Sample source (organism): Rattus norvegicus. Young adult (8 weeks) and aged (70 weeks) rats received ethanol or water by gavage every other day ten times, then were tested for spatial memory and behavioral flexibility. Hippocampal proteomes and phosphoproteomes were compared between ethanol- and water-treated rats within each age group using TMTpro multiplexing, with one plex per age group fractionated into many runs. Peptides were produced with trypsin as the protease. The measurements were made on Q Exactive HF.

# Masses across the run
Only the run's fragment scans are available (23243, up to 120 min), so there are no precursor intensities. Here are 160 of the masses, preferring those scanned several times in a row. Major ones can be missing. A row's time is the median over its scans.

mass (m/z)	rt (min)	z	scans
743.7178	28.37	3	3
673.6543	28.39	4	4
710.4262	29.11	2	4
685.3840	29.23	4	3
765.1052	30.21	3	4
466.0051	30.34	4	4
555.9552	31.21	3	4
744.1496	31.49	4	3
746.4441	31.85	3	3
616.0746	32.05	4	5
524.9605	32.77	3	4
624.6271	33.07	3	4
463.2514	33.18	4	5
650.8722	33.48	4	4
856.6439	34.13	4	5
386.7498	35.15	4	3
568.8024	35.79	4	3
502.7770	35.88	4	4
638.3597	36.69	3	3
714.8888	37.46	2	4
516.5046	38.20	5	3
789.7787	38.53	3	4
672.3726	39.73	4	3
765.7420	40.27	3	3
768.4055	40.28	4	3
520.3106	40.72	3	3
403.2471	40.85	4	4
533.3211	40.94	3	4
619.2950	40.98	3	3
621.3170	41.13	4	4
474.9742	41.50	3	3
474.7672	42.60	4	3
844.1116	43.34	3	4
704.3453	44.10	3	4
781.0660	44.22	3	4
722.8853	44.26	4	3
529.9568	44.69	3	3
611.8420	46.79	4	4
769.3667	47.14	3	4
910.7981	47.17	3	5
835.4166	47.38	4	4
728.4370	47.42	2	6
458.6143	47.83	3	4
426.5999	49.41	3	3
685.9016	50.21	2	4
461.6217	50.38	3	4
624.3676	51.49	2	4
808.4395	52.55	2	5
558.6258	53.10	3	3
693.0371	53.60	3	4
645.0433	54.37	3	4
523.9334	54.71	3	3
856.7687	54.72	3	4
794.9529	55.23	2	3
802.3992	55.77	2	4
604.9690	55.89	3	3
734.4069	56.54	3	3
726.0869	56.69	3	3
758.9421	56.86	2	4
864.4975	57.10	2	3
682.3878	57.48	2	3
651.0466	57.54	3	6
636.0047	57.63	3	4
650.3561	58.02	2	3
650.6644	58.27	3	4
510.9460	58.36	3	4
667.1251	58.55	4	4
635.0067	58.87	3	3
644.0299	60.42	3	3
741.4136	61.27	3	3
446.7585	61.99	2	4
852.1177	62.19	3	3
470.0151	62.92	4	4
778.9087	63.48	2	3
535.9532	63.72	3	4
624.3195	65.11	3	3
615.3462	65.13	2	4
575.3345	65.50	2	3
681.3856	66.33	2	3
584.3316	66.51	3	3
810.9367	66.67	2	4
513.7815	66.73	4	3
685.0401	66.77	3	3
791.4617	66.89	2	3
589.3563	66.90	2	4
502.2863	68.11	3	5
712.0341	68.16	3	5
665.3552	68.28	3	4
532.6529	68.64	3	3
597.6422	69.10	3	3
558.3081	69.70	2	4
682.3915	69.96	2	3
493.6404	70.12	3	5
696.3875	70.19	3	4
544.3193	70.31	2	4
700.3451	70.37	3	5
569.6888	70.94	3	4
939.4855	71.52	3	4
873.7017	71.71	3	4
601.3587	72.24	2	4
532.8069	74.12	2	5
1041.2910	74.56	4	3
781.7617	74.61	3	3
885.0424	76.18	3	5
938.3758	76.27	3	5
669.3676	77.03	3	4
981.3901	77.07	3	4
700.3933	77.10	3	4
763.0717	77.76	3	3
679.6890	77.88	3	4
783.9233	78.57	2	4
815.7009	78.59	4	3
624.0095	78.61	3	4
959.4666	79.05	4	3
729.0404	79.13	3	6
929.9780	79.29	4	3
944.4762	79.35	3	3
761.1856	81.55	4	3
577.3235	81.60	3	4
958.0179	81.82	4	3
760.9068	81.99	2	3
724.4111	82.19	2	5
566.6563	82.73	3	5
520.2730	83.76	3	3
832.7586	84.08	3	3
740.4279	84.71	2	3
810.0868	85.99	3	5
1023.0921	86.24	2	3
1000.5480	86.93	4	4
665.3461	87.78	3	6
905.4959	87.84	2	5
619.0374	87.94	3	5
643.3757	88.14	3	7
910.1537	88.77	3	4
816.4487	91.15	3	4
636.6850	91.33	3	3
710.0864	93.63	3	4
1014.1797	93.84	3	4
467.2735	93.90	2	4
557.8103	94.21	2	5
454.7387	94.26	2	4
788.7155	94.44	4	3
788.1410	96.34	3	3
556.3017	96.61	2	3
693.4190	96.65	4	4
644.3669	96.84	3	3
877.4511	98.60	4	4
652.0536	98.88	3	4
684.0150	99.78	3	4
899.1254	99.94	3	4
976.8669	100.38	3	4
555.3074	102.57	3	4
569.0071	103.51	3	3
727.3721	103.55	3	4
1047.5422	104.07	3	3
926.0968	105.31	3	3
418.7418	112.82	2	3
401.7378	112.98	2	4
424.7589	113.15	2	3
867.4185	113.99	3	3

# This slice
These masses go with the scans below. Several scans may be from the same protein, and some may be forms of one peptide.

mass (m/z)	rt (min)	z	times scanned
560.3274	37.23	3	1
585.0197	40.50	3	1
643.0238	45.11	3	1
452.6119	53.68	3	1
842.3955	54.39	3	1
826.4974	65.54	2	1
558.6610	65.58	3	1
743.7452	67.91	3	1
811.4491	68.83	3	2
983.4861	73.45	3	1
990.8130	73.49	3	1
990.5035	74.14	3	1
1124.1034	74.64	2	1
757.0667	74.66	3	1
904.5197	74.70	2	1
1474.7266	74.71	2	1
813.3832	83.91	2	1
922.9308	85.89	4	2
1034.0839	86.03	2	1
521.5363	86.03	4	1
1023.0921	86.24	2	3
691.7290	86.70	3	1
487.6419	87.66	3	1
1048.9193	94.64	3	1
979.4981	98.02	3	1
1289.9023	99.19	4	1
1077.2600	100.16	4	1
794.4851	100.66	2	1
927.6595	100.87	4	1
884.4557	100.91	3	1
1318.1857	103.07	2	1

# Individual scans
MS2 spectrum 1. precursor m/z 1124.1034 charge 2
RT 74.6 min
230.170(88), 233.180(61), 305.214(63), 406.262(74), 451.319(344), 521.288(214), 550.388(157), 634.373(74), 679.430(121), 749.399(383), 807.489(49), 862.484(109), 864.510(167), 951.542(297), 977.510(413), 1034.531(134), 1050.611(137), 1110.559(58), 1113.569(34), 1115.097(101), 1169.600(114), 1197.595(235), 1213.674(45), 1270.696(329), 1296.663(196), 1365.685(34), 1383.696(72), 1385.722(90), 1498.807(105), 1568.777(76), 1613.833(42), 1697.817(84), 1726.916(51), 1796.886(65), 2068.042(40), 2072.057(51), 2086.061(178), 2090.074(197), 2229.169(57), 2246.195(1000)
Annotation: 305.214 (whole tag) | 406.262 (b1+) | 451.319 (y1+) | 521.288 (b2+) | 550.388 (y2+) | 634.373 (b3+) | 679.430 (y3+) | 749.399 (b4+) | 807.489 (y4+) | 862.484 (b5+) | 864.510 (y5+) | 951.542 (y6+) | 977.510 (b6+) | 1034.531 (b7+) | 1050.611 (y7+) | 1115.097 (p-H2O++) | 1169.600 (a8+) | 1197.595 (b8+) | 1213.674 (y8+) | 1270.696 (y9+) | 1296.663 (b9+) | 1365.685 (b10-H2O+) | 1383.696 (b10+) | 1385.722 (y10+) | 1498.807 (y11+) | 1568.777 (b12+) | 1613.833 (y12+) | 1697.817 (b13+) | 1726.916 (y13+) | 1796.886 (b14+)
First choice: [+304.2071]-TDLDLDGYVSGQEVK[+304.2071]
P(correct): 0.99
Also possible: nothing close

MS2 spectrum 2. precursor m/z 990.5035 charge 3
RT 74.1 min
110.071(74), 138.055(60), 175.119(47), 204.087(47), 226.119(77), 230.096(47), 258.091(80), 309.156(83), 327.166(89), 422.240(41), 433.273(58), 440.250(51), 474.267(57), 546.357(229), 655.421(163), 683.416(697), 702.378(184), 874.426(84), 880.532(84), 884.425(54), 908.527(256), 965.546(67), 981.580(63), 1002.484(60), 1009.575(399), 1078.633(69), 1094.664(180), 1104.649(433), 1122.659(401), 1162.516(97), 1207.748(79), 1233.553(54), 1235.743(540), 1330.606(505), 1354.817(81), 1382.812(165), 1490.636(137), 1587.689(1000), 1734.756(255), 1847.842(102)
Annotation: 110.071 (imm. H) | 175.119 (y1+) | 226.119 (int PQ) | 230.096 (int PC[+57.0215]-CO) | 258.091 (int PC[+57.0215]) | 309.156 (int PQT-H2O) | 327.166 (int PQT) | 433.273 (b2+) | 440.250 (int PQTI) | 474.267 (y4+) | 546.357 (b3+) | 655.421 (a4+) | 683.416 (b4+) | 702.378 (y6+) | 874.426 (y8+) | 880.532 (a6+) | 908.527 (b6+) | 981.580 (a7+) | 1002.484 (y9+) | 1009.575 (b7+) | 1094.664 (a8+) | 1104.649 (b8-H2O+) | 1122.659 (b8+) | 1162.516 (y10+) | 1207.748 (a9+) | 1233.553 (y11+) | 1235.743 (b9+) | 1330.606 (y12+) | 1354.817 (a10+) | 1382.812 (b10+) | 1490.636 (y13+) | 1587.689 (y14+) | 1734.756 (y15+) | 1847.842 (y16+)
First choice: [+304.2071]-GALHPQTILFPC[+57.0215]PAC[+57.0215]QGDVELGER
P(correct): 0.99
Also possible: nothing close

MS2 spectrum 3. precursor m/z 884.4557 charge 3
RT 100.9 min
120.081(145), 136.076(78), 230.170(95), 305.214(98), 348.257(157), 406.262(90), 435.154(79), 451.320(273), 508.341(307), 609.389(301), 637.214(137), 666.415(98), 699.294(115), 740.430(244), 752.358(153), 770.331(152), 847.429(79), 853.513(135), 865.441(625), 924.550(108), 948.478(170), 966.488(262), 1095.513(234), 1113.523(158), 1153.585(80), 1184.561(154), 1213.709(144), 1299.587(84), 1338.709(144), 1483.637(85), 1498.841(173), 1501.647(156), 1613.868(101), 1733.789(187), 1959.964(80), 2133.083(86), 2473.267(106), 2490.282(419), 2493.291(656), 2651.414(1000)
Annotation: 305.214 (whole tag) | 348.257 (a1+) | 435.154 (int TM[+15.9949]AD) | 451.320 (y1+) | 508.341 (y2+) | 609.389 (y3+) | 740.430 (y4+) | 752.358 (b4+) | 847.429 (b5-H2O+) | 853.513 (y5+) | 865.441 (b5+) | 924.550 (y6+) | 948.478 (b6-H2O+) | 966.488 (b6+) | 1095.513 (b7-H2O+) | 1113.523 (b7+) | 1184.561 (b8+) | 1299.587 (b9+) | 1483.637 (b11-H2O+) | 1501.647 (b11+)
First choice: [+304.2071]-ADC[+57.0215]TITM[+15.9949]ADSDLLALMTGK[+304.2071]
P(correct): 0.99
Also possible: nothing close

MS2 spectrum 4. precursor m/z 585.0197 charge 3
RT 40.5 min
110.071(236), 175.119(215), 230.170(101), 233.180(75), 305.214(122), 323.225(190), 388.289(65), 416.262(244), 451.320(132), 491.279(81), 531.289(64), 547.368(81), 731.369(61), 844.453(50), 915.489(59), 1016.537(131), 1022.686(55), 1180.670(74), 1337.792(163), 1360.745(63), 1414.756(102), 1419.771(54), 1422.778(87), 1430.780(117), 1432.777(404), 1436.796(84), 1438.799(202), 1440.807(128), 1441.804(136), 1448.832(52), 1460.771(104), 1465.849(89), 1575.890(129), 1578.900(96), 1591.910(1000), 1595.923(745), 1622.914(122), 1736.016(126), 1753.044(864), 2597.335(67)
Annotation: 175.119 (y1+) | 305.214 (whole tag) | 416.262 (y3+) | 531.289 (y4+) | 547.368 (b5++) | 731.369 (y6+) | 844.453 (y7+) | 915.489 (y8+) | 1016.537 (y9+) | 1022.686 (b4+) | 1337.792 (b7+) | 1448.832 (b8-NH3+) | 1465.849 (b8+) | 1753.044 (p+)
First choice: [+304.2071]-K[+304.2071]TALAEDQLR
P(correct): 0.99
Also possible: nothing close

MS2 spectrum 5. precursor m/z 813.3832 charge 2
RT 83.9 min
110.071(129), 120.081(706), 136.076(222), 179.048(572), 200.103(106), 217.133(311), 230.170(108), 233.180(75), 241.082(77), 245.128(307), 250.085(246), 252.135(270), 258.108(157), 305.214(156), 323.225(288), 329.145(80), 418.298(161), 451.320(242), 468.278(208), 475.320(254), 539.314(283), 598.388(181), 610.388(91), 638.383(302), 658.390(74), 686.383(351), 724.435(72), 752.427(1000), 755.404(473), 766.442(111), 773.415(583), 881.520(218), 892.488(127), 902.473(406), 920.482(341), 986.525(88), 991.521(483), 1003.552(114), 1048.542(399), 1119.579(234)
Annotation: 120.081 (imm. F) | 136.076 (imm. Y) | 179.048 (y1+) | 200.103 (int AQ) | 250.085 (y2+) | 258.108 (int QE) | 305.214 (whole tag) | 329.145 (int AQE) | 468.278 (b1+) | 539.314 (b2+) | 658.390 (a3+) | 686.383 (b3+) | 755.404 (b4-H2O+) | 773.415 (b4+) | 892.488 (a5+) | 902.473 (b5-H2O+) | 920.482 (b5+) | 991.521 (b6+) | 1048.542 (b7+) | 1119.579 (b8+)
First choice: [+304.2071]-YAFSFAGAQEAC[+57.0215]
P(correct): 0.99
Also possible: nothing close

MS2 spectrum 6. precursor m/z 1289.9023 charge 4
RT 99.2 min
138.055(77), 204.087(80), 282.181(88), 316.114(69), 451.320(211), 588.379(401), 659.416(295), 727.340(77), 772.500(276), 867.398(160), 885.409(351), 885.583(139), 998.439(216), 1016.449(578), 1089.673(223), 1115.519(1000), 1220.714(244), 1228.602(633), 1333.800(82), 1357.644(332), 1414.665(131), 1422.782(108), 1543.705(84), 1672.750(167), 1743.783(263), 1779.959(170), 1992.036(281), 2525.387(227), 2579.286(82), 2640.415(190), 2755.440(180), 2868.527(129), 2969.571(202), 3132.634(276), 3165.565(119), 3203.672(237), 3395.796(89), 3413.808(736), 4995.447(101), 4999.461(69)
Annotation: 282.181 (int API) | 316.114 (int EGE) | 451.320 (y1+) | 588.379 (y2+) | 659.416 (y3+) | 727.340 (b3+) | 772.500 (y4+) | 867.398 (b5-H2O+) | 885.409 (b5+) | 885.583 (y5+) | 998.439 (b6-H2O+) | 1016.449 (b6+) | 1089.673 (y7+) | 1115.519 (b7+) | 1220.714 (y8+) | 1228.602 (b8+) | 1333.800 (y9+) | 1357.644 (b9+) | 1414.665 (b10+) | 1543.705 (b11+) | 1672.750 (b12+) | 1743.783 (b13+) | 1779.959 (y14+) | 1992.036 (y16+) | 2525.387 (y18+) | 2640.415 (y19+) | 2755.440 (y20+) | 2868.527 (y21+) | 2969.571 (y22+) | 3132.634 (y23+) | 3165.565 (b23+) | 3203.672 (y24+) | 3395.796 (y26-H2O+) | 3413.808 (y26+)
First choice: [+304.2071]-DFC[+57.0215]GTMVIEGEEAPIAYTLDDTK[+304.2071]PDGSC[+57.0215]AAIMGFILAHK[+304.2071]
P(correct): 0.99
Also possible: nothing close

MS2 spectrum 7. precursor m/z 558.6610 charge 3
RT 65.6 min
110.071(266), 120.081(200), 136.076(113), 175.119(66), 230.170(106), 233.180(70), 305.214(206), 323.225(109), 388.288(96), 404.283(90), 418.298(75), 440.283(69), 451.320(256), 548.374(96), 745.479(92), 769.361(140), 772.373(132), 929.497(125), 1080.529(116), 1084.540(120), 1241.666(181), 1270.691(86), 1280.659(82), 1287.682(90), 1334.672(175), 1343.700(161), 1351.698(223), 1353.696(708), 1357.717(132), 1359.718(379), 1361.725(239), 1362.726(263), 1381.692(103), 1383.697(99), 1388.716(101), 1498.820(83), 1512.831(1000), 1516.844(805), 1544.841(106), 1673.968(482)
Annotation: none made
First choice: no reliable match

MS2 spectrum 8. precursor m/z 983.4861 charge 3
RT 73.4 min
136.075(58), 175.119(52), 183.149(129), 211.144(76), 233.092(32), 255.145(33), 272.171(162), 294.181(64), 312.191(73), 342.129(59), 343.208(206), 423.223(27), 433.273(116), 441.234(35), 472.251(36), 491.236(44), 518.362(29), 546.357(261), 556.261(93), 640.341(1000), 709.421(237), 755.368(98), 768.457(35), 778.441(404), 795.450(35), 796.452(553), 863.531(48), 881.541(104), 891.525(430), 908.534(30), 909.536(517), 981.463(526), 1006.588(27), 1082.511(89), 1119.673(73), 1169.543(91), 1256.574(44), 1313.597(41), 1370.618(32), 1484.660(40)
Annotation: 136.075 (imm. Y) | 175.119 (y1+) | 183.149 (int IP-CO) | 211.144 (int IP) | 255.145 (y2-NH3+) | 272.171 (y2+) | 294.181 (int PIT-H2O) | 312.191 (int PIT) | 342.129 (int PED) | 343.208 (y3+) | 433.273 (b2+) | 441.234 (int PITE) | 472.251 (y4+) | 491.236 (y9++) | 518.362 (a3+) | 546.357 (b3+) | 556.261 (int PITED) | 640.341 (y6+) | 709.421 (b4+) | 755.368 (y7+) | 768.457 (a5+) | 778.441 (b5-H2O+) | 796.452 (b5+) | 881.541 (a6+) | 891.525 (b6-H2O+) | 909.536 (b6+) | 981.463 (y9+) | 1006.588 (b7+) | 1082.511 (y10+) | 1119.673 (b8+) | 1169.543 (y11+) | 1256.574 (y12+) | 1313.597 (y13+) | 1370.618 (y14+) | 1484.660 (y16+)
First choice: [+304.2071]-GAIYSIPITEDGGGGSSTPEDPAEAPR
P(correct): 0.99
Also possible: nothing close

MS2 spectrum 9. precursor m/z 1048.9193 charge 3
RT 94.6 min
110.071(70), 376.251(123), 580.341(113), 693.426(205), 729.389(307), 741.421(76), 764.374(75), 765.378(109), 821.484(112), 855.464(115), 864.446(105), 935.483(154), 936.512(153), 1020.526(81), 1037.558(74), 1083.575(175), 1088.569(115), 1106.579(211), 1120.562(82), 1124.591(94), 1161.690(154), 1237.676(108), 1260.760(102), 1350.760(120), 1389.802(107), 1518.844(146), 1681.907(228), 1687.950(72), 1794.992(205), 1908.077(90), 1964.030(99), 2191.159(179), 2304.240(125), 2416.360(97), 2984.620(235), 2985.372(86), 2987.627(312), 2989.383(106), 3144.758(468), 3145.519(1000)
Annotation: 376.251 (b1+) | 580.341 (b3+) | 693.426 (b4+) | 729.389 (y6+) | 821.484 (b5+) | 936.512 (b6+) | 1020.526 (b7-NH3+) | 1037.558 (b7+) | 1106.579 (b8-H2O+) | 1124.591 (b8+) | 1161.690 (y7+) | 1237.676 (b9+) | 1260.760 (y8+) | 1350.760 (b10+) | 1389.802 (y9+) | 1518.844 (y10+) | 1681.907 (y11+) | 1794.992 (y12+) | 1908.077 (y13+) | 2416.360 (b16+) | 3144.758 (p+)
First choice: [+304.2071]-AGFIQDTSLILYEEVK[+304.2071]PNLTER
P(correct): 0.99
Also possible: nothing close

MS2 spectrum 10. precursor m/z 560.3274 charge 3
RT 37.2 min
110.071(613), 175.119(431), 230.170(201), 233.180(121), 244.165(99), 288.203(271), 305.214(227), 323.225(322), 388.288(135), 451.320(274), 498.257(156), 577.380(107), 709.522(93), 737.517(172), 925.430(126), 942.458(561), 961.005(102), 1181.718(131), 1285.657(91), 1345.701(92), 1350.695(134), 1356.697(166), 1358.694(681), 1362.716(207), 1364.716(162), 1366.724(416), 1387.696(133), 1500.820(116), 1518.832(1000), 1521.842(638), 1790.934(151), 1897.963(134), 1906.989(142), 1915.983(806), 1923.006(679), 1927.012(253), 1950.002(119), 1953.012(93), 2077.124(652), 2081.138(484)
Annotation: 110.071 (imm. H) | 175.119 (y1+) | 305.214 (whole tag) | 498.257 (y3+) | 709.522 (a1+) | 737.517 (b1+) | 925.430 (y7-NH3+) | 942.458 (y7+) | 1181.718 (b5+)
First choice: [+304.2071]-K[+304.2071]PFAEHWR
P(correct): 0.90
Also possible: nothing close

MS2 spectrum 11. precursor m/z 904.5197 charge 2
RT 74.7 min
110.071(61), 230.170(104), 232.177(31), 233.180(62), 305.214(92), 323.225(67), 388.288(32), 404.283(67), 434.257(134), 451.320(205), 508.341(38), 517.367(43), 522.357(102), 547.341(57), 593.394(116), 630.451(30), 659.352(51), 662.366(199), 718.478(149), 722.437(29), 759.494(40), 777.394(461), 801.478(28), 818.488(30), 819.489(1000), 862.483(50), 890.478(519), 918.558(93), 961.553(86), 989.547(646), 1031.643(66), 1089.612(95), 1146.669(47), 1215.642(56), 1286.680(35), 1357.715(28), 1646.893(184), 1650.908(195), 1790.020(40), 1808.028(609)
Annotation: 305.214 (whole tag) | 434.257 (b1+) | 451.320 (y1+) | 522.357 (y2+) | 547.341 (b2+) | 593.394 (y3+) | 662.366 (b3+) | 722.437 (y4+) | 777.394 (b4+) | 801.478 (y5-H2O+) | 819.489 (y5+) | 862.483 (a5+) | 890.478 (b5+) | 918.558 (y6+) | 961.553 (a6+) | 989.547 (b6+) | 1031.643 (y7+) | 1146.669 (y8+) | 1215.642 (b8+) | 1286.680 (b9+) | 1357.715 (b10+) | 1808.028 (p+)
First choice: [+304.2071]-ELDDLVPEAAK[+304.2071]
P(correct): 0.99
Also possible: nothing close

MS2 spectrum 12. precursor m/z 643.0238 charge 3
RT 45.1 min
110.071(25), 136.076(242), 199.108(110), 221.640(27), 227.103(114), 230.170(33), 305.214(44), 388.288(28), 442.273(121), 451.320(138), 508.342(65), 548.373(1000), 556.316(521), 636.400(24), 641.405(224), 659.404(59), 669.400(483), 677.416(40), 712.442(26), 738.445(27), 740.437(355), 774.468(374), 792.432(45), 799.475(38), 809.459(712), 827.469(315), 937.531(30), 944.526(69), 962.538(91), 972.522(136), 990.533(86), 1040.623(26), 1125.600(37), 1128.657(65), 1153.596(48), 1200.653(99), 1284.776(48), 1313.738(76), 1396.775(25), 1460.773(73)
Annotation: 110.071 (imm. H) | 136.076 (imm. Y) | 199.108 (int PE-CO) | 221.640 (b1++) | 227.103 (int PE) | 305.214 (whole tag) | 442.273 (b1+) | 451.320 (y1+) | 548.373 (y2+) | 556.316 (b2+) | 641.405 (a3+) | 659.404 (y3-H2O+) | 669.400 (b3+) | 677.416 (y3+) | 712.442 (a4+) | 740.437 (b4+) | 774.468 (y4+) | 799.475 (a5+) | 809.459 (b5-H2O+) | 827.469 (b5+) | 937.531 (y5+) | 962.538 (a6+) | 972.522 (b6-H2O+) | 990.533 (b6+) | 1125.600 (a7+) | 1153.596 (b7+)
First choice: [+304.2071]-HNLASYYPEPK[+304.2071]
P(correct): 0.99
Also possible: nothing close

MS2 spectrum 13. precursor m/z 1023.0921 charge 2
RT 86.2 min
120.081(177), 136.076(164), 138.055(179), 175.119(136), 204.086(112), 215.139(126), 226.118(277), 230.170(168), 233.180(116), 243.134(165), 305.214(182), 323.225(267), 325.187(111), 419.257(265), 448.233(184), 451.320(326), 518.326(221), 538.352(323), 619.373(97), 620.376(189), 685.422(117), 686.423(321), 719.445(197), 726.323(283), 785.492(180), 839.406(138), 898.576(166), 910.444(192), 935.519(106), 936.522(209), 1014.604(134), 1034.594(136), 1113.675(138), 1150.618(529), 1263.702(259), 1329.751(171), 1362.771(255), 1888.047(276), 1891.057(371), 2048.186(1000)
Annotation: 120.081 (imm. F) | 305.214 (whole tag) | 419.257 (b1+) | 451.320 (y1+) | 518.326 (b2+) | 538.352 (y2+) | 619.373 (b3+) | 685.422 (y3+)
First choice: [+304.2071]-NVTVTDVDIVFSK[+304.2071]
P(correct): 0.99
Also possible: nothing close

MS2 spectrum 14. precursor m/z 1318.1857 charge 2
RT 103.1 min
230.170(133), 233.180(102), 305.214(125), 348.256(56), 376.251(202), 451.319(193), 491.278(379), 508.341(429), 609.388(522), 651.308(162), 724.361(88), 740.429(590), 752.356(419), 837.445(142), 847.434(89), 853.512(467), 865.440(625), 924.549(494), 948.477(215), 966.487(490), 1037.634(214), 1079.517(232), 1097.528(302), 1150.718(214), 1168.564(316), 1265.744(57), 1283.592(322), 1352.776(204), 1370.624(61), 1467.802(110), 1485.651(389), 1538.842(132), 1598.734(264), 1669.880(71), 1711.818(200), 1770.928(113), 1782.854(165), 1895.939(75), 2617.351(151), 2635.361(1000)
Relative to scan 3, the neutral mass is about 15.99 Da lighter. Recurring here: scan 3's b5+, b6+, y1+, y2+, y3+, y4+, y5+ and y6+. Moved by the same mass: that scan's b7+ to 1097.528, b8+ to 1168.564, b9+ to 1283.592, b11+ to 1485.651.
Annotation: 305.214 (whole tag) | 348.256 (a1+) | 376.251 (b1+) | 451.319 (y1+) | 491.278 (b2+) | 508.341 (y2+) | 609.388 (y3+) | 651.308 (b3+) | 724.361 (a4+) | 740.429 (y4+) | 752.356 (b4+) | 837.445 (a5+) | 847.434 (b5-H2O+) | 853.512 (y5+) | 865.440 (b5+) | 924.549 (y6+) | 948.477 (b6-H2O+) | 966.487 (b6+) | 1037.634 (y7+) | 1079.517 (b7-H2O+) | 1097.528 (b7+) | 1150.718 (y8+) | 1168.564 (b8+) | 1265.744 (y9+) | 1283.592 (b9+) | 1352.776 (y10+) | 1370.624 (b10+) | 1467.802 (y11+) | 1485.651 (b11+) | 1538.842 (y12+) | 1598.734 (b12+) | 1669.880 (y13+) | 1711.818 (b13+) | 1770.928 (y14+) | 1782.854 (b14+) | 1895.939 (b15+) | 2635.361 (p+)
First choice: [+304.2071]-ADC[+57.0215]TITMADSDLLALMTGK[+304.2071]
P(correct): 0.99
Also possible: nothing close

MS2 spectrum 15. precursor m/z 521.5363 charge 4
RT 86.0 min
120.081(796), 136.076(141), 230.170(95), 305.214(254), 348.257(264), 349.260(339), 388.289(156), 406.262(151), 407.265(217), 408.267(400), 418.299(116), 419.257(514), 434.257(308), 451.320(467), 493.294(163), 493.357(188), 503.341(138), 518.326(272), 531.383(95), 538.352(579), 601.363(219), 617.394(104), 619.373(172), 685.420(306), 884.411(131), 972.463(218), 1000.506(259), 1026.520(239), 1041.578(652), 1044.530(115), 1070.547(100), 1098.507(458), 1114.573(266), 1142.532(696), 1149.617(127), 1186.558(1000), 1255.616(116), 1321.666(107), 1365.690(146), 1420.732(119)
Relative to scan 13, the neutral mass is about 37.95 Da heavier. Recurring here: scan 13's b1+, b2+, b3+, y1+, y2+ and y3+.
Annotation: 120.081 (imm. F) | 305.214 (whole tag) | 419.257 (b1+) | 451.320 (y1+) | 518.326 (b2+) | 538.352 (y2+) | 601.363 (b3-H2O+) | 619.373 (b3+) | 685.420 (y3+) | 1149.617 (y7+) | 1186.558 (b8+) | 1365.690 (y9+)
First choice: [+304.2071]-NVTVTDVDIVFSK[+304.2071] with a calcium ion in place of two protons (+37.947 Da); the site is not settled
P(correct): 0.90
Also possible: nothing close

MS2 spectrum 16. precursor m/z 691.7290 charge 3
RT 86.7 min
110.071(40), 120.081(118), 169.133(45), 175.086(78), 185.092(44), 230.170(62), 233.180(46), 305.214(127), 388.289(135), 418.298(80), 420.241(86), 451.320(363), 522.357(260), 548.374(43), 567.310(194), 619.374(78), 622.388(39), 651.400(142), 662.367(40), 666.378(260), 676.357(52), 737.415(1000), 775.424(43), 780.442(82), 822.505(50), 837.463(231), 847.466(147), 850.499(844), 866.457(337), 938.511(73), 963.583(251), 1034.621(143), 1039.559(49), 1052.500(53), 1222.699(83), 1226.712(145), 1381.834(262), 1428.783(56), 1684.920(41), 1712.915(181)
Annotation: 120.081 (imm. F) | 305.214 (whole tag) | 418.298 (b1+) | 451.320 (y1+) | 522.357 (y2+) | 622.388 (b3+) | 651.400 (y3+) | 737.415 (b4+) | 780.442 (y4+) | 822.505 (a5+) | 837.463 (y5+) | 850.499 (b5+) | 938.511 (y6+) | 963.583 (b6+) | 1034.621 (b7+) | 1039.559 (y7+)
First choice: [+304.2071]-IGFDIIATTGEEAK[+304.2071]
P(correct): 0.99
Also possible: nothing close

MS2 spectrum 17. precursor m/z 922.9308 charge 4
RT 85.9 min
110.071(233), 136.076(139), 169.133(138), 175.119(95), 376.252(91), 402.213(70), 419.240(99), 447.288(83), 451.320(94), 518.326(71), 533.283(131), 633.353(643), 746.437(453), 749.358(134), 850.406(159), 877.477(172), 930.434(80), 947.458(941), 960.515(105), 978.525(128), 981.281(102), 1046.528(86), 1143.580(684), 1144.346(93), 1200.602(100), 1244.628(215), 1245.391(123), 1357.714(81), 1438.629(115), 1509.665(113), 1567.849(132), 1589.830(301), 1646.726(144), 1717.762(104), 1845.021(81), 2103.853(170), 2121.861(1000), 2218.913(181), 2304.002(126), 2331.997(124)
Annotation: none made
First choice: not identified

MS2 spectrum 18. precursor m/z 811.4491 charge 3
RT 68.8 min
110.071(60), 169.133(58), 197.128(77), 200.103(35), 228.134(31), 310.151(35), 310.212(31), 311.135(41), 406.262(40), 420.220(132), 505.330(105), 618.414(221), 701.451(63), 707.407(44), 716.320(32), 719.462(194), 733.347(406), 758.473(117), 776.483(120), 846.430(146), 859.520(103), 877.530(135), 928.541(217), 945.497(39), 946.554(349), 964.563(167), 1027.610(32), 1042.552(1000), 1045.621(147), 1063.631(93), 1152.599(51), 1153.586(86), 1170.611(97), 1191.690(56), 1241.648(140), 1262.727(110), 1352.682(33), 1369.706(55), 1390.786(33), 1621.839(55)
Annotation: 169.133 (int PV-CO) | 197.128 (int PV) | 200.103 (int QA) | 228.134 (int VQ) | 310.212 (int PVL) | 406.262 (b1+) | 420.220 (y4+) | 505.330 (b2+) | 618.414 (b3+) | 701.451 (b4-H2O+) | 716.320 (y7-NH3+) | 719.462 (b4+) | 733.347 (y7+) | 758.473 (b5-H2O+) | 776.483 (b5+) | 846.430 (y8+) | 859.520 (b6-H2O+) | 877.530 (b6+) | 945.497 (y9+) | 946.554 (b7-H2O+) | 964.563 (b7+) | 1042.552 (y10+) | 1045.621 (b8-H2O+) | 1063.631 (b8+) | 1152.599 (y11-H2O+) | 1153.586 (y11-NH3+) | 1170.611 (y11+) | 1191.690 (b9+) | 1241.648 (y12+) | 1262.727 (b10+) | 1352.682 (y13-NH3+) | 1369.706 (y13+) | 1390.786 (b11+)
First choice: [+304.2071]-TVLTGTSVQAQPVLPTDSASR
P(correct): 0.99
Also possible: nothing close

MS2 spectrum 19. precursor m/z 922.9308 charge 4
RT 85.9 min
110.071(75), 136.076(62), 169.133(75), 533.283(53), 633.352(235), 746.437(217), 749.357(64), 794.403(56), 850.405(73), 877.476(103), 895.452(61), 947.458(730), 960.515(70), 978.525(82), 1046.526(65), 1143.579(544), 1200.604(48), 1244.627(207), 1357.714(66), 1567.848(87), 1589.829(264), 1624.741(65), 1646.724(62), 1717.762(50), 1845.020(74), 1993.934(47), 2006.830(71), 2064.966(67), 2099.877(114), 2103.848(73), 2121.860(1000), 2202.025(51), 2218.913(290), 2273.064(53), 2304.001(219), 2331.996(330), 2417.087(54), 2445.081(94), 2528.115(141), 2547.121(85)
Annotation: 110.071 (imm. H) | 136.076 (imm. Y) | 533.283 (y4+) | 633.352 (b4+) | 746.437 (b5+) | 749.357 (y6+) | 850.405 (y7+) | 877.476 (b6+) | 947.458 (y8+) | 960.515 (b7-H2O+) | 978.525 (b7+) | 1046.526 (y9+) | 1143.579 (y10+) | 1244.627 (y11+) | 1357.714 (y12+) | 1567.848 (y14+) | 1624.741 (b12+) | 1993.934 (y17+) | 2006.830 (b15+) | 2064.966 (y18+) | 2103.848 (b16-H2O+) | 2121.860 (b16+) | 2202.025 (y19+) | 2218.913 (b17+) | 2273.064 (y20+) | 2304.001 (a18+) | 2331.996 (b18+) | 2417.087 (a19+) | 2445.081 (b19+) | 2528.115 (b20-H2O+)
First choice: [+304.2071]-AAADLMTYC[+57.0215]DAHAC[+57.0215]EDPLITPVPTSENPFR with a sodium ion in place of a proton (+21.982 Da); the site is not settled
P(correct): 0.90
Also possible: nothing close

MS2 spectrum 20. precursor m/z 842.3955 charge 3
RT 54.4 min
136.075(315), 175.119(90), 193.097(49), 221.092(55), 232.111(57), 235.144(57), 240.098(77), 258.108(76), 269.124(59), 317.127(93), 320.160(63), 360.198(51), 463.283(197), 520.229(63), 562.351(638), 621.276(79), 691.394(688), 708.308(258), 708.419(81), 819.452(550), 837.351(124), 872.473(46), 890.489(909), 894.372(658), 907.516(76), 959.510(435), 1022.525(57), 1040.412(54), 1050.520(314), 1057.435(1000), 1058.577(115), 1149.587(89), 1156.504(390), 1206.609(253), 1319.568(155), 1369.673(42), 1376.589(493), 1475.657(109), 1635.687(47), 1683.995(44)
Annotation: 136.075 (imm. Y) | 175.119 (y1+) | 193.097 (int GY-CO) | 221.092 (int GY) | 240.098 (int EQ-H2O) | 258.108 (int EQ) | 317.127 (int C[+57.0215]VG) | 320.160 (int VGY) | 360.198 (y3+) | 463.283 (b2+) | 520.229 (y4+) | 562.351 (b3+) | 621.276 (y5+) | 691.394 (b4+) | 708.308 (y6+) | 819.452 (b5+) | 837.351 (y7+) | 872.473 (b6-H2O+) | 890.489 (b6+) | 894.372 (y8+) | 1022.525 (a7+) | 1040.412 (y9-NH3+) | 1050.520 (b7+) | 1057.435 (y9+) | 1149.587 (b8+) | 1156.504 (y10+) | 1206.609 (b9+) | 1319.568 (y11+) | 1369.673 (b10+) | 1376.589 (y12+) | 1475.657 (y13+) | 1635.687 (y14+)
First choice: [+304.2071]-SAVEQAC[+57.0215]VGYVYGESTC[+57.0215]GQR
P(correct): 0.99
Also possible: nothing close

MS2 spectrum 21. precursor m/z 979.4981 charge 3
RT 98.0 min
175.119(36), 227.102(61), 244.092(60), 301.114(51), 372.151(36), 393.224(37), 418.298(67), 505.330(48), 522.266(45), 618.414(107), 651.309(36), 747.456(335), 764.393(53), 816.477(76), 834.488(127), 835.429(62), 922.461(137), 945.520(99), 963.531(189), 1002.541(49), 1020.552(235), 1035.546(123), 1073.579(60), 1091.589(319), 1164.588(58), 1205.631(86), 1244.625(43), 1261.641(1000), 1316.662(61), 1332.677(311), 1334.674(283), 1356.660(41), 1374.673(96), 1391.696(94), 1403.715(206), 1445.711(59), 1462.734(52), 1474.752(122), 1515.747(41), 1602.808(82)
Annotation: 175.119 (y1+) | 227.102 (int PE) | 244.092 (int NE) | 301.114 (int NEG) | 372.151 (int EGAN) | 393.224 (y3+) | 418.298 (b1+) | 505.330 (b2+) | 522.266 (y4+) | 618.414 (b3+) | 651.309 (y5+) | 747.456 (b4+) | 764.393 (y6+) | 816.477 (b5-H2O+) | 834.488 (b5+) | 835.429 (y7+) | 922.461 (y8+) | 945.520 (b6-H2O+) | 963.531 (b6+) | 1002.541 (b7-H2O+) | 1020.552 (b7+) | 1035.546 (y9+) | 1073.579 (b8-H2O+) | 1091.589 (b8+) | 1164.588 (y10+) | 1205.631 (b9+) | 1244.625 (y11-NH3+) | 1261.641 (y11+) | 1316.662 (b10-H2O+) | 1332.677 (y12+) | 1334.674 (b10+) | 1374.673 (b11-NH3+) | 1391.696 (b11+) | 1403.715 (y13+) | 1445.711 (b12-NH3+) | 1462.734 (b12+) | 1474.752 (y14+) | 1515.747 (b13-H2O+) | 1602.808 (y16+)
First choice: [+304.2071]-LSLESEGANEGAAAAPELSALEEAFR
P(correct): 0.99
Also possible: nothing close

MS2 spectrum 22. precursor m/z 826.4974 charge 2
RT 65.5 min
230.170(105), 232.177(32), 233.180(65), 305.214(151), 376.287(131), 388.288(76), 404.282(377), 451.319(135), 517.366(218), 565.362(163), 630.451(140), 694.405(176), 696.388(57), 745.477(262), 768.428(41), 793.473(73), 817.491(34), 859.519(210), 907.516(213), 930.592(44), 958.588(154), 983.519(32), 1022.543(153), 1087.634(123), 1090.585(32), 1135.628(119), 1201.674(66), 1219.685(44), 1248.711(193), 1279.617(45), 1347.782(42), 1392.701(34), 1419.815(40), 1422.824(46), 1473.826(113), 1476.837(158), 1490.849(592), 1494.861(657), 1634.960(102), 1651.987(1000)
Annotation: 305.214 (whole tag) | 376.287 (a1+) | 404.282 (b1+) | 451.319 (y1+) | 517.366 (b2+) | 565.362 (y2+) | 630.451 (b3+) | 694.405 (y3+) | 745.477 (b4+) | 793.473 (y4+) | 817.491 (p-H2O++) | 859.519 (b5+) | 907.516 (y5+) | 930.592 (a6+) | 958.588 (b6+) | 1022.543 (y6+) | 1087.634 (b7+) | 1135.628 (y7+) | 1201.674 (b8+) | 1248.711 (y8+) | 1651.987 (p+)
First choice: [+304.2071]-VLLDNVENK[+304.2071]
P(correct): 0.99
Also possible: nothing close

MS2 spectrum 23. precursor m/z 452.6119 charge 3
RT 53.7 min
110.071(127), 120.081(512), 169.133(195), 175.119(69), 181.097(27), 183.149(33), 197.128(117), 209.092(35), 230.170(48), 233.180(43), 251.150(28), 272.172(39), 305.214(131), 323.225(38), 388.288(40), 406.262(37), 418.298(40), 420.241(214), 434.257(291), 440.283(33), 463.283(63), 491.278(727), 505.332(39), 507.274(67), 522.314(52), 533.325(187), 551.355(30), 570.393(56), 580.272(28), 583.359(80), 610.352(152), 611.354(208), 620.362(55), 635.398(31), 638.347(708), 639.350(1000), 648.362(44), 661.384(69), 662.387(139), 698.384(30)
Annotation: 305.214 (whole tag) | 420.241 (b1+) | 463.283 (a2+) | 491.278 (b2+) | 661.384 (b4+)
First choice: [+304.2071]-DAVAMLK[+304.2071]
P(correct): 0.80
Also possible: nothing close

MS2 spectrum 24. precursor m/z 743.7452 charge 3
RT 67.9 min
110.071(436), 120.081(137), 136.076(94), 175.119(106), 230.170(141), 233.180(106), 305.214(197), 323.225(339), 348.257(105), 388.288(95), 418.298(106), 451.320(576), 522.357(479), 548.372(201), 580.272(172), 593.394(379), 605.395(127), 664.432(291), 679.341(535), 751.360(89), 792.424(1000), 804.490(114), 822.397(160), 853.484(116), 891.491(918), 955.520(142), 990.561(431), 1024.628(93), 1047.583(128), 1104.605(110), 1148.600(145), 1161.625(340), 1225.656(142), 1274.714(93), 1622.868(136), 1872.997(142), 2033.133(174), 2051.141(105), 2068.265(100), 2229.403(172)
Annotation: 305.214 (whole tag) | 451.320 (y1+) | 522.357 (y2+) | 580.272 (b2+) | 593.394 (y3+) | 664.432 (y4+) | 679.341 (b3+) | 792.424 (b4+) | 804.490 (y6-CH4SO+) | 891.491 (b5+) | 955.520 (y7+) | 990.561 (b6+) | 1047.583 (b7+) | 1104.605 (b8+) | 1161.625 (b9+) | 1274.714 (b10+)
First choice: [+304.2071]-C[+57.0215]DVIVVGGGISGM[+15.9949]AAAK[+304.2071]
P(correct): 0.99
Also possible: nothing close

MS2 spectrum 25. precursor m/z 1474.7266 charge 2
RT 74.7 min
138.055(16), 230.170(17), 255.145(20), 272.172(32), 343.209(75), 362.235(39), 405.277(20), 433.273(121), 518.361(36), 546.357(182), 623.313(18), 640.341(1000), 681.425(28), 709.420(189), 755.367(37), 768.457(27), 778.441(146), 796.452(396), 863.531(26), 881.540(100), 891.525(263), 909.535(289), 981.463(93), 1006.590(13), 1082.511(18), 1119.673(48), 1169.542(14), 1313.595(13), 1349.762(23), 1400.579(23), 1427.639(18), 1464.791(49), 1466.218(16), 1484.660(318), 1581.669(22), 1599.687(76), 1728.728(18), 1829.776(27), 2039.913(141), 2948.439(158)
The same neutral mass as scan 8, in a different charge state. Recurring here: that scan's y3+, y6+, y7+, y9+, y10+, y11+, y13+ and y16+.
Annotation: 255.145 (y2-NH3+) | 272.172 (y2+) | 343.209 (y3+) | 362.235 (b1+) | 405.277 (a2+) | 433.273 (b2+) | 518.361 (a3+) | 546.357 (b3+) | 623.313 (y6-NH3+) | 640.341 (y6+) | 681.425 (a4+) | 709.420 (b4+) | 755.367 (y7+) | 768.457 (a5+) | 778.441 (b5-H2O+) | 796.452 (b5+) | 881.540 (a6+) | 891.525 (b6-H2O+) | 909.535 (b6+) | 981.463 (y9+) | 1006.590 (b7+) | 1082.511 (y10+) | 1119.673 (b8+) | 1169.542 (y11+) | 1313.595 (y13+) | 1349.762 (b10+) | 1427.639 (y15+) | 1464.791 (b11+) | 1466.218 (p-NH3++) | 1484.660 (y16+) | 1581.669 (y17-H2O+) | 1599.687 (y17+) | 1728.728 (y18+) | 1829.776 (y19+) | 2039.913 (y21+) | 2948.439 (p+)
First choice: [+304.2071]-GAIYSIPITEDGGGGSSTPEDPAEAPR
P(correct): 0.99
Also possible: nothing close

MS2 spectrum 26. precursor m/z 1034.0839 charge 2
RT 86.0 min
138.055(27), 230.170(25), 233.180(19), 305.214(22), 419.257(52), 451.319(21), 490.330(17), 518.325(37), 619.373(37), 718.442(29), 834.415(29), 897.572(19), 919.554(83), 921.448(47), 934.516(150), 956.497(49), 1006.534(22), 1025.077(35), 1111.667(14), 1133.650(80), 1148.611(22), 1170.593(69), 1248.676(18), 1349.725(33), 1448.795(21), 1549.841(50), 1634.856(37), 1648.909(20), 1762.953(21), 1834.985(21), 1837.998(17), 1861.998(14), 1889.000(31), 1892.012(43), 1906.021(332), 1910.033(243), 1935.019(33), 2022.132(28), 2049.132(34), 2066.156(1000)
Relative to scan 13, this peptide measures about 21.98 Da heavier. The peaks in common include scan 13's b1+, b2+, b3+ and y1+.
Annotation: 305.214 (whole tag) | 419.257 (b1+) | 451.319 (y1+) | 490.330 (a2+) | 518.325 (b2+) | 619.373 (b3+) | 718.442 (b4+) | 897.572 (y5+) | 934.516 (b6+) | 1025.077 (p-H2O++) | 1133.650 (y7+) | 1170.593 (b8+) | 1248.676 (y8+) | 1349.725 (y9+) | 1448.795 (y10+) | 1549.841 (y11+) | 1648.909 (y12+)
First choice: [+304.2071]-NVTVTDVDIVFSK[+304.2071] plus a sodium ion in place of a proton (+21.982 Da), site not determined
P(correct): 0.90
Also possible: nothing close

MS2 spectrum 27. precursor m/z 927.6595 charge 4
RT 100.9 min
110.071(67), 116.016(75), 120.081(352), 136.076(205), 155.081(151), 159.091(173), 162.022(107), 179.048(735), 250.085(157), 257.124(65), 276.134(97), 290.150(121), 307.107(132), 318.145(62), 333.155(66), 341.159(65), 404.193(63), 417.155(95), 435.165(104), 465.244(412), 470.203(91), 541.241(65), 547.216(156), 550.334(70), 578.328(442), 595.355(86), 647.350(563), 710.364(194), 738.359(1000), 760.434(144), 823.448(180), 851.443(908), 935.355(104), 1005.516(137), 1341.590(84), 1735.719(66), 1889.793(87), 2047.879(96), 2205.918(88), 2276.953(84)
Annotation: 110.071 (imm. H) | 120.081 (imm. F) | 136.076 (imm. Y) | 155.081 (int PG) | 159.091 (imm. W) | 179.048 (y1+) | 250.085 (y2+) | 257.124 (int QGA) | 276.134 (int FQ) | 307.107 (y3+) | 318.145 (int PGY) | 333.155 (int FQG) | 341.159 (int PGW) | 404.193 (int AFQG) | 417.155 (y4-H2O+) | 435.165 (y4+) | 465.244 (b1+) | 470.203 (int PGWE) | 541.241 (int PGWEA) | 547.216 (int PGYGGD) | 550.334 (a2+) | 578.328 (b2+) | 710.364 (a3+) | 738.359 (b3+) | 823.448 (a4+) | 851.443 (b4+) | 1005.516 (b6+)
First choice: [+304.2071]-C[+57.0215]LC[+57.0215]LPGYGGDLC[+57.0215]DVGLHFC[+57.0215]SPGWEAFQGAC[+57.0215]
P(correct): 0.90
Also possible: nothing close

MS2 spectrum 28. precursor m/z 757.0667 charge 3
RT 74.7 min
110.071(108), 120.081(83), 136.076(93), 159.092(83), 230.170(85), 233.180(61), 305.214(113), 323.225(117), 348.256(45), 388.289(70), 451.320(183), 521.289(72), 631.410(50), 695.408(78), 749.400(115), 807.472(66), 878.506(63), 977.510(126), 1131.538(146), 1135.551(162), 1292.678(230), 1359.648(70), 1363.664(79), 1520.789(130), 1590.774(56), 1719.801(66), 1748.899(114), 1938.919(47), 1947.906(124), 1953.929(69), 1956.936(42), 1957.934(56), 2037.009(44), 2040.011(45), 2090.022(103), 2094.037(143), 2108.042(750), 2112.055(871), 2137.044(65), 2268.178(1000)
Annotation: 136.076 (imm. Y) | 305.214 (whole tag) | 451.320 (y1+) | 521.289 (b2+) | 749.400 (b4+) | 977.510 (b6+) | 1292.678 (y9+) | 1520.789 (y11+) | 1719.801 (b13+) | 1748.899 (y13+)
First choice: [+304.2071]-TDLDLDGYVSGQEVK[+304.2071] and a sodium ion in place of a proton (+21.982 Da), position not fixed by the fragments
P(correct): 0.35
Also possible: nothing close

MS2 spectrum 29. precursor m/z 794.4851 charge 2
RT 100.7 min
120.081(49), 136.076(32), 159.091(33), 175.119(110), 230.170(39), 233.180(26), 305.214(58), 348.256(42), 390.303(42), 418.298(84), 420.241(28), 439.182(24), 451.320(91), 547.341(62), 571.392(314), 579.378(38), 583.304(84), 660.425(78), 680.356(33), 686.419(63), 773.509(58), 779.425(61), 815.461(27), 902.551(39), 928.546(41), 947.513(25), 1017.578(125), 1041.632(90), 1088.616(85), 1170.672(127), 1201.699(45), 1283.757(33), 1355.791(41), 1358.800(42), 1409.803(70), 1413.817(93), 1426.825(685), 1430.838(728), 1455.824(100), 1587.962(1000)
Annotation: 175.119 (y1+) | 305.214 (whole tag) | 390.303 (a1+) | 418.298 (b1+) | 547.341 (b2+) | 571.392 (y5+) | 660.425 (b3+) | 686.419 (y6+) | 773.509 (b4+) | 815.461 (y7+) | 902.551 (b5+) | 928.546 (y8+) | 1017.578 (b6+) | 1041.632 (y9+) | 1088.616 (b7+) | 1170.672 (y10+) | 1201.699 (b8+) | 1587.962 (p+)
First choice: [+304.2071]-IELLEDALVLR
P(correct): 0.99
Also possible: nothing close

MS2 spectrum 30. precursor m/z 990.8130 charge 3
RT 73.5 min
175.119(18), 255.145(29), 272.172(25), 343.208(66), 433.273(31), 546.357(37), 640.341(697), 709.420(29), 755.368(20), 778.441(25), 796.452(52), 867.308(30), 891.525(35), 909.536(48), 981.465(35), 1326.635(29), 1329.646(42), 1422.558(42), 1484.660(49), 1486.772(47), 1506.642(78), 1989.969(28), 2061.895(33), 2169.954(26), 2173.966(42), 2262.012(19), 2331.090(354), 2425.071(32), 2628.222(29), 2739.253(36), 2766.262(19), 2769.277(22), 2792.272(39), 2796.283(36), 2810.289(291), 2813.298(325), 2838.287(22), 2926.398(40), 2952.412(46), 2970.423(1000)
Annotation: 175.119 (y1+) | 255.145 (y2-NH3+) | 272.172 (y2+) | 343.208 (y3+) | 433.273 (b2+) | 546.357 (b3+) | 640.341 (y6+) | 709.420 (b4+) | 755.368 (y7+) | 778.441 (b5-H2O+) | 796.452 (b5+) | 891.525 (b6-H2O+) | 909.536 (b6+) | 981.465 (y9+) | 1484.660 (y16+) | 1486.772 (b11+) | 1989.969 (b18+) | 2061.895 (y21+) | 2262.012 (y23+) | 2331.090 (b21+) | 2425.071 (y24+) | 2628.222 (b24+) | 2970.423 (p+)
First choice: [+304.2071]-GAIYSIPITEDGGGGSSTPEDPAEAPR, carrying a sodium ion in place of a proton (+21.982 Da) at an undetermined site
P(correct): 0.40
Also possible: nothing close

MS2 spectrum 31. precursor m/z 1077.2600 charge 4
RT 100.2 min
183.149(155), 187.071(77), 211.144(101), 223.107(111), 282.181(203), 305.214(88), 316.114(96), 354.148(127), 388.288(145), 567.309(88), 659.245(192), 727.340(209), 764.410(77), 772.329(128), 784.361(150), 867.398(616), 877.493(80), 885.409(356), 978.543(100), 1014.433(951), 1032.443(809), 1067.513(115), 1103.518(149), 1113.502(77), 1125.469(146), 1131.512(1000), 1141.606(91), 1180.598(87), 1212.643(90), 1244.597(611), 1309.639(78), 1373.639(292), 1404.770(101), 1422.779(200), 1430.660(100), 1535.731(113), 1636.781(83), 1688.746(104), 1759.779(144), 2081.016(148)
Annotation: 183.149 (int PI-CO) | 187.071 (int EG) | 211.144 (int PI) | 223.107 (y2+) | 282.181 (int API) | 305.214 (whole tag) | 316.114 (int EGE) | 354.148 (y3+) | 567.309 (b2+) | 727.340 (b3+) | 764.410 (int DDTK[+304.2071]) | 784.361 (b4+) | 867.398 (b5-H2O+) | 885.409 (b5+) | 1014.433 (b6-H2O+) | 1032.443 (b6+) | 1067.513 (b7-CH4SO+) | 1103.518 (a7+) | 1113.502 (b7-H2O+) | 1125.469 (y11+) | 1131.512 (b7+) | 1180.598 (b8-CH4SO+) | 1244.597 (b8+) | 1309.639 (y22++) | 1373.639 (b9+) | 1430.660 (b10+) | 1688.746 (b12+) | 1759.779 (b13+)
First choice: [+304.2071]-DFC[+57.0215]GTM[+15.9949]VIEGEEAPIAYTLDDTK[+304.2071]PDGSC[+57.0215]AAIMGF
P(correct): 0.90
Also possible: nothing close

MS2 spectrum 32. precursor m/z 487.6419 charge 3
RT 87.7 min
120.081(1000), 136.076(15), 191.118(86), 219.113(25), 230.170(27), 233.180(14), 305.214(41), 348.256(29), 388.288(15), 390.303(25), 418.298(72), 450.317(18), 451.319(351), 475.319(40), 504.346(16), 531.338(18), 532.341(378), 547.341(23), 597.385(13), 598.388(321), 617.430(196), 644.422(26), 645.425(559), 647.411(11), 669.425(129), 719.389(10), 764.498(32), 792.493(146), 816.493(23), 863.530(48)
Annotation: 120.081 (imm. F) | 191.118 (int FA-CO) | 219.113 (int FA) | 305.214 (whole tag) | 390.303 (a1+) | 418.298 (b1+) | 451.319 (y1+) | 475.319 (b2+) | 504.346 (a3+) | 532.341 (b3+) | 598.388 (y2+) | 617.430 (a4+) | 645.425 (b4+) | 669.425 (y3+) | 764.498 (a5+) | 792.493 (b5+) | 816.493 (y4+) | 863.530 (b6+)
First choice: [+304.2071]-IGGIFAFK[+304.2071]
P(correct): 0.99
Also possible: nothing close

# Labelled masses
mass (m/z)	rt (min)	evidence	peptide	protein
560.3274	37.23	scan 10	[+304.2071]-K[+304.2071]PFAEHWR	Sdha
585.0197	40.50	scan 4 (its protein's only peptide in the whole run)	[+304.2071]-K[+304.2071]TALAEDQLR	Gcc1 (rests on one peptide)
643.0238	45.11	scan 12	[+304.2071]-HNLASYYPEPK[+304.2071]	Me3
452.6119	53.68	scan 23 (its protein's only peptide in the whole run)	[+304.2071]-DAVAMLK[+304.2071] (uncertain)	Kdm3a, if the peptide is right (rests on one peptide)
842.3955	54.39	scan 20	[+304.2071]-SAVEQAC[+57.0215]VGYVYGESTC[+57.0215]GQR	Scp2
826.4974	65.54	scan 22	[+304.2071]-VLLDNVENK[+304.2071]	Usp7
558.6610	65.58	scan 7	unknown	-
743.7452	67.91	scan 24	[+304.2071]-C[+57.0215]DVIVVGGGISGM[+15.9949]AAAK[+304.2071]	Maob
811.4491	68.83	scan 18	[+304.2071]-TVLTGTSVQAQPVLPTDSASR	Bcan
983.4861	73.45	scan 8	[+304.2071]-GAIYSIPITEDGGGGSSTPEDPAEAPR	Bcan
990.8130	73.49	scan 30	[+304.2071]-GAIYSIPITEDGGGGSSTPEDPAEAPR with a sodium ion in place of a proton (+21.982 Da); the site is not settled (only a guess)	Bcan, if the peptide is right
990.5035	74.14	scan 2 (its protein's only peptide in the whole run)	[+304.2071]-GALHPQTILFPC[+57.0215]PAC[+57.0215]QGDVELGER	Trim46 (rests on one peptide)
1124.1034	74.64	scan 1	[+304.2071]-TDLDLDGYVSGQEVK[+304.2071]	Eps15l1
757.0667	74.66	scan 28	[+304.2071]-TDLDLDGYVSGQEVK[+304.2071] with a sodium ion in place of a proton (+21.982 Da) (unlocalised) (only a guess)	Eps15l1, if the peptide is right
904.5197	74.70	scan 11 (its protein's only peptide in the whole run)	[+304.2071]-ELDDLVPEAAK[+304.2071]	Smarcc2 (rests on one peptide)
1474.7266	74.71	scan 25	[+304.2071]-GAIYSIPITEDGGGGSSTPEDPAEAPR	Bcan
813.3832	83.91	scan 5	[+304.2071]-YAFSFAGAQEAC[+57.0215]	Bcan
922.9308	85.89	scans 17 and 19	[+304.2071]-AAADLMTYC[+57.0215]DAHAC[+57.0215]EDPLITPVPTSENPFR and a sodium ion in place of a proton (+21.982 Da), position not fixed by the fragments	Gng3
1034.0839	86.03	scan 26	[+304.2071]-NVTVTDVDIVFSK[+304.2071], carrying a sodium ion in place of a proton (+21.982 Da) at an undetermined site	Tppp
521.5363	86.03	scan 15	[+304.2071]-NVTVTDVDIVFSK[+304.2071] plus a calcium ion in place of two protons (+37.947 Da), site not determined	Tppp
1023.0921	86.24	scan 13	[+304.2071]-NVTVTDVDIVFSK[+304.2071]	Tppp
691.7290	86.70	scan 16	[+304.2071]-IGFDIIATTGEEAK[+304.2071]	Slc7a14
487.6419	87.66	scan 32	[+304.2071]-IGGIFAFK[+304.2071]	Scp2
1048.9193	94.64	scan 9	[+304.2071]-AGFIQDTSLILYEEVK[+304.2071]PNLTER	Usp7
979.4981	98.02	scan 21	[+304.2071]-LSLESEGANEGAAAAPELSALEEAFR	Tppp
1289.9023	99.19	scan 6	[+304.2071]-DFC[+57.0215]GTMVIEGEEAPIAYTLDDTK[+304.2071]PDGSC[+57.0215]AAIMGFILAHK[+304.2071]	Maob
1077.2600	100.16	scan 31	[+304.2071]-DFC[+57.0215]GTM[+15.9949]VIEGEEAPIAYTLDDTK[+304.2071]PDGSC[+57.0215]AAIMGF	Maob
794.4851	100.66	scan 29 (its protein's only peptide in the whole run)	[+304.2071]-IELLEDALVLR	Snap47 (rests on one peptide)
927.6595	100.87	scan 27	[+304.2071]-C[+57.0215]LC[+57.0215]LPGYGGDLC[+57.0215]DVGLHFC[+57.0215]SPGWEAFQGAC[+57.0215]	a variant or close relative of Bcan
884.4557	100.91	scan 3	[+304.2071]-ADC[+57.0215]TITM[+15.9949]ADSDLLALMTGK[+304.2071]	Scp2
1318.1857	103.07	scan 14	[+304.2071]-ADC[+57.0215]TITMADSDLLALMTGK[+304.2071]	Scp2

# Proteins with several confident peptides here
- Scans 3, 14, 20 and 32: 3 peptides of Sterol carrier protein 2 (Scp2, P11915). These scans cover residues 55-74, 455-462 and 493-511 of its 547 residues.
- Scans 5, 8, 18, 25 and 27: 4 peptides of Brevican core protein (Bcan, P55068) or of its close relatives. Scan 30 may belong here too.
- Scans 6, 24 and 31: 3 peptides of Amine oxidase [flavin-containing] B (Maob, P19643). These scans cover residues 5-21 and 310-348 of its 520 residues.
- Scans 9 and 22: 2 peptides of Ubiquitin carboxyl-terminal hydrolase 7 (Usp7, Q4VSI4). These scans cover residues 303-311 and 725-746 of its 1103 residues.
- Scans 13, 15, 21 and 26: 2 peptides of Tubulin polymerization-promoting protein (Tppp, D3ZQL7). These scans cover residues 30-55 and 89-101 of its 218 residues.